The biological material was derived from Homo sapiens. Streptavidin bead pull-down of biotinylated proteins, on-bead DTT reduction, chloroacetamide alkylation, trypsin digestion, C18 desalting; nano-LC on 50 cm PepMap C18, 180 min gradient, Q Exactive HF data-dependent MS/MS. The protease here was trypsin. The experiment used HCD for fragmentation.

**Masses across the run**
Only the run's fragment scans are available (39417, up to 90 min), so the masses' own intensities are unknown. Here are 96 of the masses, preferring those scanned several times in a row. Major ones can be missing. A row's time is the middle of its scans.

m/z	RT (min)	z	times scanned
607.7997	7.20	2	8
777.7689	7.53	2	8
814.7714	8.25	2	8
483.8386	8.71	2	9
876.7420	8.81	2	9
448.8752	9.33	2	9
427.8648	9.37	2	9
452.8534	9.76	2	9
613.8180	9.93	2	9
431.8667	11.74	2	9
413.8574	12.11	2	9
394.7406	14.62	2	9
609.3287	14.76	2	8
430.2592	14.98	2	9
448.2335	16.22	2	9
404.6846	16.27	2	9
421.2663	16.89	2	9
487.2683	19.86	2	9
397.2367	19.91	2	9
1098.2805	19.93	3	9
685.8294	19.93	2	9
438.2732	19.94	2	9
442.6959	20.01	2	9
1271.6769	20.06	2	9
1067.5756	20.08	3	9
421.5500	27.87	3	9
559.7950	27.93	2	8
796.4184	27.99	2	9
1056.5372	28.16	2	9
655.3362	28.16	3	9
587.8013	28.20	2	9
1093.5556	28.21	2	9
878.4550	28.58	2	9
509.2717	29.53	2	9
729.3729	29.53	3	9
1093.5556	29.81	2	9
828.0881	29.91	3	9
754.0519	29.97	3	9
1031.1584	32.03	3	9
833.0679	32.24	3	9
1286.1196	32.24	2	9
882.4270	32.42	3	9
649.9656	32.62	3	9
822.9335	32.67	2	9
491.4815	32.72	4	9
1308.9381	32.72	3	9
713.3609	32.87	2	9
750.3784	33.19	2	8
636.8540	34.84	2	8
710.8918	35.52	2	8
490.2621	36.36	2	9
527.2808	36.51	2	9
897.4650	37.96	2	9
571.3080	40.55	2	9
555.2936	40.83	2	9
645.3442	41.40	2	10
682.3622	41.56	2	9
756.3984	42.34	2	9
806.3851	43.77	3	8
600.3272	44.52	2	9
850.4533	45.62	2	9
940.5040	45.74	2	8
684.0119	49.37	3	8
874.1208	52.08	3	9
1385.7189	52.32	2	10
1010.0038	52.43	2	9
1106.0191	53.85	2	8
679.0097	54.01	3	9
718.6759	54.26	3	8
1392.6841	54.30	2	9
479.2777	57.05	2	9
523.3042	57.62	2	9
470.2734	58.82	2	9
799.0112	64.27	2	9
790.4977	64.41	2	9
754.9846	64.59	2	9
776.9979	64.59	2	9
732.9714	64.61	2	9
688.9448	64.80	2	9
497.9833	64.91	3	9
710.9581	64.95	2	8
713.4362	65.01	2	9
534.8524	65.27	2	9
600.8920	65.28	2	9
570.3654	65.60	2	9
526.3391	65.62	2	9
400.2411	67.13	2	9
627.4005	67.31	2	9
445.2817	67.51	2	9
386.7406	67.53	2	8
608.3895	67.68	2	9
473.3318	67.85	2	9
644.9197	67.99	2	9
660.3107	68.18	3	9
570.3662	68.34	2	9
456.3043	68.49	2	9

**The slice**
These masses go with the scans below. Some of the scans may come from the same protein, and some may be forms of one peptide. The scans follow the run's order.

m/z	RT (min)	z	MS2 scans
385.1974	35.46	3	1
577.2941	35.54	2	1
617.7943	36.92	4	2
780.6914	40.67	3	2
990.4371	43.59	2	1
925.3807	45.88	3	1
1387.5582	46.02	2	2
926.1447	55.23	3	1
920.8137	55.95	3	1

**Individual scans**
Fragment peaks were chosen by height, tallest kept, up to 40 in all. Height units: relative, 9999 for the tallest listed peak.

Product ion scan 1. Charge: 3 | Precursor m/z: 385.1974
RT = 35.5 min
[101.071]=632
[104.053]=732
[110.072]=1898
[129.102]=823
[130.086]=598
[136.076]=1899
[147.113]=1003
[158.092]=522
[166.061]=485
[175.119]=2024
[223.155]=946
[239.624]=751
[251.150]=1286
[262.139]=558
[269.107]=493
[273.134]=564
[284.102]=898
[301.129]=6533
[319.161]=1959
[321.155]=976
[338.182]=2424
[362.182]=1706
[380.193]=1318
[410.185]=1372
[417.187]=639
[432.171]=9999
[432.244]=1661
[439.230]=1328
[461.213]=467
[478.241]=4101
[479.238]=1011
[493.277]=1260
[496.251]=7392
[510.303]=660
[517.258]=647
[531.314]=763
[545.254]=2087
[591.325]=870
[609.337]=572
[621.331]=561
Annotated peaks: y1 +R at 175.119 | y2 +Y at 338.182 | y3 +T at 439.230 | y4 +G at 496.251 | y5 +L at 609.337 | b2 +YH at 301.129 | b3 +M at 432.171 | b4 +L at 545.254 | y1-NH3 at 158.092 | y2-NH3 at 321.155 | y4-H2O at 478.241 | y4-H2O(2+) at 239.624 | y5-H2O at 591.325 | a4 at 517.258 | int. HM at 269.107 | immonium M at 104.053 | immonium H at 110.072 | immonium Y at 136.076
Call: YHMLLGTYR
Match probability: 0.99
From: Stabilin-2 (STAB2, Q8WWQ8)

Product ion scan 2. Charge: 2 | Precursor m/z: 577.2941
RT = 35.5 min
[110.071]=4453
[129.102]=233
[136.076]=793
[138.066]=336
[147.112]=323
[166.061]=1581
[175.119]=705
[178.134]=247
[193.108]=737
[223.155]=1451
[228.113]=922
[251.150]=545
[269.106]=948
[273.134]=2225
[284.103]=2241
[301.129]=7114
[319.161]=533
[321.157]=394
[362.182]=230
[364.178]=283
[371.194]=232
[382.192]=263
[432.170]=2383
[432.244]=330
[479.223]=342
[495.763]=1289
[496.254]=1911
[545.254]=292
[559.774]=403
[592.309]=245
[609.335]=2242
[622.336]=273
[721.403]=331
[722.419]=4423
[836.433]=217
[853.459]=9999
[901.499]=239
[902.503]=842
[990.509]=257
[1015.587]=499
Same neutral mass as scan 1, at another charge and at about the same time. The peaks in common include that scan's b2, b3, b4, y1, y4 and y5.
Annotated peaks: y1 +R at 175.119 | y4 +GTY at 496.254 | y5 +L at 609.335 | y6 +L at 722.419 | y7 +M at 853.459 | y8(2+) +H at 495.763 | b2 +YH at 301.129 | b3 +M at 432.170 | b4 +L at 545.254 | b4(2+) at 273.134 | y2-NH3 at 321.157 | y4-NH3 at 479.223 | y5-NH3 at 592.309 | y7-NH3 at 836.433 | int. HM at 269.106 | int. HML at 382.192 | immonium H at 110.071 | immonium Y at 136.076
Call: YHMLLGTYR
Match probability: 0.99
From: Stabilin-2 (STAB2, Q8WWQ8)

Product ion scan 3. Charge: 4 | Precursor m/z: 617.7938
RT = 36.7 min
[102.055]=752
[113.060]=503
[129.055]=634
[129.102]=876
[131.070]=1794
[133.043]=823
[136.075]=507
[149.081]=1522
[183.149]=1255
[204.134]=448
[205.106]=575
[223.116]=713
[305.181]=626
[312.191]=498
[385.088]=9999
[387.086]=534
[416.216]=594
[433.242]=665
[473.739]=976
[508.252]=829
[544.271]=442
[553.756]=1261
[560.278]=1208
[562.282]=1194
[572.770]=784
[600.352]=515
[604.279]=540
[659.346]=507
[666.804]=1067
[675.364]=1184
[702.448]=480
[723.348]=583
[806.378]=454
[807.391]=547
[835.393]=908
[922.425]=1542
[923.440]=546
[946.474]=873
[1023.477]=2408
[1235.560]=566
Annotated peaks: y2 +GK at 204.134 | y3 +T at 305.181 | y4 +Q at 433.242 | y5 +E at 562.282 | y6 +L at 675.364 | y7 +C[Carbamidomethyl] at 835.393 | y8 +S at 922.425 | y9 +T at 1023.477 | b9 at 946.474 | b9(2+) at 473.739 | b10(2+) +C[Carbamidomethyl] at 553.756 | b11 +E at 1235.560 | b12(2+) +P at 666.804 | b13(2+) +I at 723.348 | y1-H2O at 129.102 | y4-NH3 at 416.216 | y5-H2O at 544.271 | y10-NH3(2+) at 560.278 | int. PIT at 312.191 | immonium E at 102.055 | immonium C(cam) at 133.043
Call: KGFRGN[Deamidated]GIDC[Carbamidomethyl]EPITSC[Carbamidomethyl]LEQTGK
Match probability: 0.90
From: Stabilin-2 (STAB2, Q8WWQ8)

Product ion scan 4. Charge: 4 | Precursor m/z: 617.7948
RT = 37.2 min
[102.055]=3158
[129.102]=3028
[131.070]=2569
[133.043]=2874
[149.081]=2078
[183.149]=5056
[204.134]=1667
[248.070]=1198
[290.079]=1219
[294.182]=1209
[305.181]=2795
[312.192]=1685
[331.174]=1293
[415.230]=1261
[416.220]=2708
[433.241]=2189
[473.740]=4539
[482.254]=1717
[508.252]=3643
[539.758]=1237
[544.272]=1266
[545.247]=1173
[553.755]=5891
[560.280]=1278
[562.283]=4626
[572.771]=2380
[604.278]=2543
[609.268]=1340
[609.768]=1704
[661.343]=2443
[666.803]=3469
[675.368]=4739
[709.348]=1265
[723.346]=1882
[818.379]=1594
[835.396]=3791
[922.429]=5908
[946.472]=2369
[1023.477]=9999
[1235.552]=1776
Same precursor as scan 3 and at about the same time. Recurring here: that scan's y2, y3, y4, y5, y6, y7, y8 and y9.
Annotated peaks: y2 +GK at 204.134 | y3 +T at 305.181 | y4 +Q at 433.241 | y5 +E at 562.283 | y6 +L at 675.368 | y7 +C[Carbamidomethyl] at 835.396 | y8 +S at 922.429 | y9 +T at 1023.477 | b6 at 661.343 | b6(2+) at 331.174 | b9 +GID at 946.472 | b9(2+) at 473.740 | b10(2+) +C[Carbamidomethyl] at 553.755 | b11 +E at 1235.552 | b12(2+) +P at 666.803 | b13(2+) +I at 723.346 | y1-H2O at 129.102 | y4-H2O at 415.230 | y5-H2O at 544.272 | b11-H2O(2+) at 609.268 | b11-NH3(2+) at 609.768 | int. SC[Carbamidomethyl] at 248.070 | int. C[Carbamidomethyl]E at 290.079 | int. PIT-H2O at 294.182 | int. PIT at 312.192 | immonium E at 102.055 | immonium C(cam) at 133.043
Call: KGFRGN[Deamidated]GIDC[Carbamidomethyl]EPITSC[Carbamidomethyl]LEQTGK
Match probability: 0.95
From: Stabilin-2 (STAB2, Q8WWQ8)

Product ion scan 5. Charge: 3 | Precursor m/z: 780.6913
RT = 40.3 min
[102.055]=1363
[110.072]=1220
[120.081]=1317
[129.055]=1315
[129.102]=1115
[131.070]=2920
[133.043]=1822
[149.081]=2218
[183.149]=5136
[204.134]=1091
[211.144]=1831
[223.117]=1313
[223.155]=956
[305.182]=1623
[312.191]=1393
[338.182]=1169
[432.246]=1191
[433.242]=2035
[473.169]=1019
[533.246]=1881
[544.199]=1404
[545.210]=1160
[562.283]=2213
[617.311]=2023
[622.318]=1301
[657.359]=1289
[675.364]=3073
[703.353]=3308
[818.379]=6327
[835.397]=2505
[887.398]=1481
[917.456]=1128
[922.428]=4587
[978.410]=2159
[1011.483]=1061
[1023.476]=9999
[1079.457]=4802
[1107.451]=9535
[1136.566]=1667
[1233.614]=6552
Against scan 3, the neutral mass is about 128.09 Da lighter. Recurring here: that scan's y2, y3, y4, y5, y6, y7, y8 and y9. Moved by the same mass: that scan's b9 to 818.379 (b8 here), b11 to 1107.451 (b10 here).
Annotated peaks: y2 +GK at 204.134 | y3 +T at 305.182 | y4 +Q at 433.242 | y5 +E at 562.283 | y6 +L at 675.364 | y7 +C[Carbamidomethyl] at 835.397 | y8 +S at 922.428 | y9 +T at 1023.476 | y10 +I at 1136.566 | y11 +P at 1233.614 | y11(2+) at 617.311 | b5 at 533.246 | b7 +GI at 703.353 | b8 +D at 818.379 | b9 +C[Carbamidomethyl] at 978.410 | b10 +E at 1107.451 | y1-H2O at 129.102 | y6-H2O at 657.359 | a10 at 1079.457 | int. PI-CO at 183.149 | int. PI at 211.144 | int. PIT at 312.191 | immonium E at 102.055 | immonium F at 120.081 | immonium C(cam) at 133.043
Call: GFRGN[Deamidated]GIDC[Carbamidomethyl]EPITSC[Carbamidomethyl]LEQTGK
Match probability: 0.95
From: Stabilin-2 (STAB2, Q8WWQ8)

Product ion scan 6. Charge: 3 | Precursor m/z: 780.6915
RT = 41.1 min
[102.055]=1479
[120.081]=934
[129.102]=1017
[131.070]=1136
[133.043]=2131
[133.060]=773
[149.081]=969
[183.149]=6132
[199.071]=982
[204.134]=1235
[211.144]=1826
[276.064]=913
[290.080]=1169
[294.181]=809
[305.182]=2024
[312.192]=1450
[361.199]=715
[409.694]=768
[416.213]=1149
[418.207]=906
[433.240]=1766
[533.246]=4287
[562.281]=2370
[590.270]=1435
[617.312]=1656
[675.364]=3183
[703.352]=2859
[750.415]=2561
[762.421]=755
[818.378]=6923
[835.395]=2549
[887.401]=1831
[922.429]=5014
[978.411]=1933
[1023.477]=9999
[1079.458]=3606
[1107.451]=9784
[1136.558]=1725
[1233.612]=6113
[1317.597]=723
Same precursor as scan 5. Shared peaks include scan 5's y5, y6, y7, y8, y9, y10, y11 and y11(2+).
Annotated peaks: y2 +GK at 204.134 | y3 +T at 305.182 | y4 +Q at 433.240 | y5 +E at 562.281 | y6 +L at 675.364 | y7 +C[Carbamidomethyl] at 835.395 | y7(2+) at 418.207 | y8 +S at 922.429 | y9 +T at 1023.477 | y10 +I at 1136.558 | y11 +P at 1233.612 | y11(2+) at 617.312 | b3 +GFR at 361.199 | b5 +GN[Deamidated] at 533.246 | b6 +G at 590.270 | b7 +I at 703.352 | b8 +D at 818.378 | b8(2+) at 409.694 | b9 +C[Carbamidomethyl] at 978.411 | b10 +E at 1107.451 | b12 +PI at 1317.597 | y1-H2O at 129.102 | y4-NH3 at 416.213 | a10 at 1079.458 | int. PI-CO at 183.149 | int. PI at 211.144 | int. DC[Carbamidomethyl] at 276.064 | int. C[Carbamidomethyl]E at 290.080 | int. PIT-H2O at 294.181 | int. PIT at 312.192 | immonium E at 102.055 | immonium F at 120.081 | immonium C(cam) at 133.043
Call: GFRGN[Deamidated]GIDC[Carbamidomethyl]EPITSC[Carbamidomethyl]LEQTGK
Match probability: 0.98
From: Stabilin-2 (STAB2, Q8WWQ8)

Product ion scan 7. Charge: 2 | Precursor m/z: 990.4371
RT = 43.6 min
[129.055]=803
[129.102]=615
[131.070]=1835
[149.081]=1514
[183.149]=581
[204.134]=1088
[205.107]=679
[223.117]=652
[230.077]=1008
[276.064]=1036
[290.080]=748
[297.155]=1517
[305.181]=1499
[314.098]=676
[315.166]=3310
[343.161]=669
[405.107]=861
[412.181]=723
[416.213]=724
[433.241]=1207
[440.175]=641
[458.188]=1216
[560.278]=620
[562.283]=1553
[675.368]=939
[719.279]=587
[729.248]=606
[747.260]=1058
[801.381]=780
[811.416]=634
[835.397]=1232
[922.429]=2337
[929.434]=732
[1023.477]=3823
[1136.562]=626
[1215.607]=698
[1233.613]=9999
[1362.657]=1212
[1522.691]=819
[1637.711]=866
Against scan 5, this peptide measures about 360.19 Da lighter. Shared peaks include scan 5's y4, y5, y6, y7, y8, y9, y10 and y11. Shifted by that mass: scan 5's b7 to 343.161 (b4 here), b8 to 458.188 (b5 here), b10 to 747.260 (b7 here).
Annotated peaks: y2 +GK at 204.134 | y3 +T at 305.181 | y4 +Q at 433.241 | y5 +E at 562.283 | y6 +L at 675.368 | y7 +C[Carbamidomethyl] at 835.397 | y8 +S at 922.429 | y9 +T at 1023.477 | y10 +I at 1136.562 | y11 +P at 1233.613 | y12 +E at 1362.657 | y13 +C[Carbamidomethyl] at 1522.691 | y14 +D at 1637.711 | b3 +GN[Deamidated]G at 230.077 | b4 +I at 343.161 | b5 +D at 458.188 | b7 +C[Carbamidomethyl]E at 747.260 | y1-H2O at 129.102 | y4-NH3 at 416.213 | y11-H2O at 1215.607 | b5-H2O at 440.175 | b7-H2O at 729.248 | a4 at 315.166 | int. DC[Carbamidomethyl] at 276.064 | int. C[Carbamidomethyl]E at 290.080 | int. DC[Carbamidomethyl]E at 405.107
Call: GN[Deamidated]GIDC[Carbamidomethyl]EPITSC[Carbamidomethyl]LEQTGK
Match probability: 0.95
From: Stabilin-2 (STAB2, Q8WWQ8)

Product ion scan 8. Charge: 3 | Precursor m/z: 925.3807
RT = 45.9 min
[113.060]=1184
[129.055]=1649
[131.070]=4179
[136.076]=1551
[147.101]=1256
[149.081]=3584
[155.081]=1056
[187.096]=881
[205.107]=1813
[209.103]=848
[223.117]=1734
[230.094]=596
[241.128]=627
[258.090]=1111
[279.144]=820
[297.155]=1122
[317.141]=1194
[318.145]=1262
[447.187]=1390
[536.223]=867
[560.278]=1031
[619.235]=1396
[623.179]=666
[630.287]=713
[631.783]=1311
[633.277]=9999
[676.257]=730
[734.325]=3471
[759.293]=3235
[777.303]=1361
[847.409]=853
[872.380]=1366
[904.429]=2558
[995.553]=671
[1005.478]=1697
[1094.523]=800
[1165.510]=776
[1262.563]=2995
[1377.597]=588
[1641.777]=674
Annotated peaks: y5 at 536.223 | y6 +P at 633.277 | y6(2+) at 317.141 | y7 +T at 734.325 | y8 +L at 847.409 | y9 +G at 904.429 | y10 +T at 1005.478 | y11 +C[Carbamidomethyl] at 1165.510 | y12 +P at 1262.563 | y12(2+) at 631.783 | y13 +D at 1377.597 | b2 +[Delta:H(2)C(2)]-AG at 155.081 | b3 +Y at 318.145 | b4 +E at 447.187 | b6 +GD at 619.235 | b7 +G at 676.257 | b8 +T at 777.303 | b8-H2O at 759.293 | b9-H2O at 872.380 | int. PC[Carbamidomethyl]-CO at 230.094 | int. PC[Carbamidomethyl] at 258.090 | int. PC[Carbamidomethyl]TGLT at 630.287 | immonium Y at 136.076
Call: [Delta:H(2)C(2)]-AGYEGDGTLC[Carbamidomethyl]SEMDPC[Carbamidomethyl]TGLTPGGC[Carbamidomethyl]SR
Match probability: 0.90
From: Stabilin-2 (STAB2, Q8WWQ8)

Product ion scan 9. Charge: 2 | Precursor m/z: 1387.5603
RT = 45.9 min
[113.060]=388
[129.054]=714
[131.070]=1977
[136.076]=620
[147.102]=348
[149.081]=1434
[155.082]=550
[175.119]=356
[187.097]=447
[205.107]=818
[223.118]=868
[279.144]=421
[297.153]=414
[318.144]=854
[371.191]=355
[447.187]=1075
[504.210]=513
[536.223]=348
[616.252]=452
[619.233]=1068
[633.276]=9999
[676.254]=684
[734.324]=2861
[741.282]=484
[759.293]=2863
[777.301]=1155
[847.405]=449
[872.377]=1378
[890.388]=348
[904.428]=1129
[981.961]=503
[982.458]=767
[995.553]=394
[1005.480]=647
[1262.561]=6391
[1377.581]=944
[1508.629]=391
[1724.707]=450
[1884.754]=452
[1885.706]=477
The same neutral mass as scan 8, in a different charge state and at about the same time. Shared peaks include scan 8's y5, y6, y7, y8, y9, y10, y12 and y13.
Annotated peaks: y1 +R at 175.119 | y5 at 536.223 | y6 +P at 633.276 | y7 +T at 734.324 | y8 +L at 847.405 | y9 +G at 904.428 | y10 +T at 1005.480 | y12 +PC[Carbamidomethyl] at 1262.561 | y13 +D at 1377.581 | y14 +M at 1508.629 | y16 +SE at 1724.707 | y17 +C[Carbamidomethyl] at 1884.754 | b2 +[Delta:H(2)C(2)]-AG at 155.082 | b3 +Y at 318.144 | b4 +E at 447.187 | b5 +G at 504.210 | b6 +D at 619.233 | b7 +G at 676.254 | b8 +T at 777.301 | b9 +L at 890.388 | y6-NH3 at 616.252 | b8-H2O at 759.293 | b9-H2O at 872.377 | immonium Y at 136.076
Call: [Delta:H(2)C(2)]-AGYEGDGTLC[Carbamidomethyl]SEMDPC[Carbamidomethyl]TGLTPGGC[Carbamidomethyl]SR
Match probability: 0.85
Runners-up: something unlisted (prob. 0.15)
From: Stabilin-2 (STAB2, Q8WWQ8)

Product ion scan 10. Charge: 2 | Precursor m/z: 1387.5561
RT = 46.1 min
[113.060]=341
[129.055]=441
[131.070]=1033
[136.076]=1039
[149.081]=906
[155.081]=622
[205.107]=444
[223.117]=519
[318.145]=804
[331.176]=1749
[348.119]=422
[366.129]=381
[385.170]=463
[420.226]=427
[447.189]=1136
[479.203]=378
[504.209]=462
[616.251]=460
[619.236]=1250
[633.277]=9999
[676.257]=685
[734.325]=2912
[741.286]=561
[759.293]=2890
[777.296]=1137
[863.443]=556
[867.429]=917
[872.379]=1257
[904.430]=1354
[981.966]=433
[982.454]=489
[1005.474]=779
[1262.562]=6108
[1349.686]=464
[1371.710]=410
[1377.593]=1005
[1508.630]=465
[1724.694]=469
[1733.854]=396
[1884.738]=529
Same precursor as scan 9 and at about the same time. Shared peaks include that scan's y7, y9, y10, y12, y13, y14, y16 and y17.
Annotated peaks: y4 at 479.203 | y6 +PG at 633.277 | y7 +T at 734.325 | y9 +GL at 904.430 | y10 +T at 1005.474 | y12 +PC[Carbamidomethyl] at 1262.562 | y13 +D at 1377.593 | y14 +M at 1508.630 | y16 +SE at 1724.694 | y17 +C[Carbamidomethyl] at 1884.738 | b2 +[Delta:H(2)C(2)]-AG at 155.081 | b3 +Y at 318.145 | b4 +E at 447.189 | b5 +G at 504.209 | b6 +D at 619.236 | b7 +G at 676.257 | y6-NH3 at 616.251 | b8-H2O at 759.293 | b9-H2O at 872.379 | immonium Y at 136.076
Call: [Delta:H(2)C(2)]-AGYEGDGTLC[Carbamidomethyl]SEMDPC[Carbamidomethyl]TGLTPGGC[Carbamidomethyl]SR
Match probability: 0.90
From: Stabilin-2 (STAB2, Q8WWQ8)

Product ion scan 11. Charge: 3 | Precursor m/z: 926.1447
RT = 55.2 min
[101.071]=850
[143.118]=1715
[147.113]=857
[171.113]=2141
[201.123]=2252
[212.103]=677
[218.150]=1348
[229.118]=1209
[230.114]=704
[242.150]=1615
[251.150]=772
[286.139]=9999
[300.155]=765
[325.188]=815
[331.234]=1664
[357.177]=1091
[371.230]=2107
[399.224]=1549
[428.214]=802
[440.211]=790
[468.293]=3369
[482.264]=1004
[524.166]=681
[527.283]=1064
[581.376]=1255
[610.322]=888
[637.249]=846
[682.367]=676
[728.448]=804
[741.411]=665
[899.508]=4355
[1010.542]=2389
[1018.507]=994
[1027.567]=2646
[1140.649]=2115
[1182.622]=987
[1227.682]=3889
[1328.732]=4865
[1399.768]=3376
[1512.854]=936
Annotated peaks: y1 +K at 147.113 | y2 +A at 218.150 | y3 +L at 331.234 | y4 +H at 468.293 | y5 +L at 581.376 | y6 +F at 728.448 | y8 +GN at 899.508 | y9 +Q at 1027.567 | y10 +L at 1140.649 | y11 +S at 1227.682 | y12 +T at 1328.732 | y13 +A at 1399.768 | y14 +L at 1512.854 | y19(2+) at 1018.507 | b2 +VA at 171.113 | b3 +D at 286.139 | b4 +L at 399.224 | b5 +Q at 527.283 | b7 +TL at 741.411 | y2-NH3 at 201.123 | y9-NH3 at 1010.542 | b6-H2O at 610.322 | a2 at 143.118 | a4 at 371.230 | int. QT-H2O at 212.103 | int. DL at 229.118 | int. QT at 230.114 | int. LQ at 242.150 | int. LH at 251.150 | int. ADL at 300.155 | int. DLQ at 357.177 | int. ADLQ at 428.214 | immonium Q at 101.071
Call: VADLQTLSSSDM[Oxidation]LATSLQGNFLHLAK
Match probability: 0.99
From: Stabilin-2 (STAB2, Q8WWQ8)

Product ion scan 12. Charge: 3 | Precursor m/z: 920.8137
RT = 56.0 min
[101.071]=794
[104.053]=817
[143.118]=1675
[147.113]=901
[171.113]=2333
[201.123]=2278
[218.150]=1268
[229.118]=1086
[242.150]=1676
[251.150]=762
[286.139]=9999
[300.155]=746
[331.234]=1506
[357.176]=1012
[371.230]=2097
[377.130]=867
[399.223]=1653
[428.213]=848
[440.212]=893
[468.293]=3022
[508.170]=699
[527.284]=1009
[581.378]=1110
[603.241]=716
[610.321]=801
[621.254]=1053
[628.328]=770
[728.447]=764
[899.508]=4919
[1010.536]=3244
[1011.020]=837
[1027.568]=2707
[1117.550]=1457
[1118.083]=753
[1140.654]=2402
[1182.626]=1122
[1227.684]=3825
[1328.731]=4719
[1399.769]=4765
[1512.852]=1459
Relative to scan 11, this peptide measures about 15.99 Da lighter. Recurring here: that scan's y6, y8, y9, y10, y11, y12, y13 and y14.
Annotated peaks: y1 +K at 147.113 | y2 +A at 218.150 | y3 +L at 331.234 | y4 +H at 468.293 | y5 +L at 581.378 | y6 +F at 728.447 | y8 +GN at 899.508 | y9 +Q at 1027.568 | y10 +L at 1140.654 | y11 +S at 1227.684 | y12 +T at 1328.731 | y13 +A at 1399.769 | y14 +L at 1512.852 | b2 +VA at 171.113 | b3 +D at 286.139 | b4 +L at 399.223 | b5 +Q at 527.284 | b6 +T at 628.328 | y2-NH3 at 201.123 | y9-NH3 at 1010.536 | b6-H2O at 610.321 | a2 at 143.118 | a4 at 371.230 | int. DL at 229.118 | int. LQ at 242.150 | int. LH at 251.150 | int. ADL at 300.155 | int. DLQ at 357.176 | int. SSSD at 377.130 | int. ADLQ at 428.213 | immonium Q at 101.071 | immonium M at 104.053
Call: VADLQTLSSSDMLATSLQGNFLHLAK
Match probability: 0.99
From: Stabilin-2 (STAB2, Q8WWQ8)

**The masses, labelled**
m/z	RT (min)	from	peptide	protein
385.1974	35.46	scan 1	YHMLLGTYR	STAB2
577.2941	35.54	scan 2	YHMLLGTYR	STAB2
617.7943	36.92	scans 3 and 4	KGFRGN[Deamidated]GIDC[Carbamidomethyl]EPITSC[Carbamidomethyl]LEQTGK	STAB2
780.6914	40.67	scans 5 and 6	GFRGN[Deamidated]GIDC[Carbamidomethyl]EPITSC[Carbamidomethyl]LEQTGK	STAB2
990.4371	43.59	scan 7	GN[Deamidated]GIDC[Carbamidomethyl]EPITSC[Carbamidomethyl]LEQTGK	STAB2
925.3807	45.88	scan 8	[Delta:H(2)C(2)]-AGYEGDGTLC[Carbamidomethyl]SEMDPC[Carbamidomethyl]TGLTPGGC[Carbamidomethyl]SR	STAB2
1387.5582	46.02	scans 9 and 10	[Delta:H(2)C(2)]-AGYEGDGTLC[Carbamidomethyl]SEMDPC[Carbamidomethyl]TGLTPGGC[Carbamidomethyl]SR	STAB2
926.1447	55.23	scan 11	VADLQTLSSSDM[Oxidation]LATSLQGNFLHLAK	STAB2
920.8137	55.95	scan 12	VADLQTLSSSDMLATSLQGNFLHLAK	STAB2

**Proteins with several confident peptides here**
- Scans 1, 2, 3, 4, 5, 6, 7, 8, 9, 10, 11 and 12: 6 peptides of Stabilin-2 (STAB2, Q8WWQ8). These scans cover residues 856-881, 942-963 and 1062-1096 of its 2551 residues.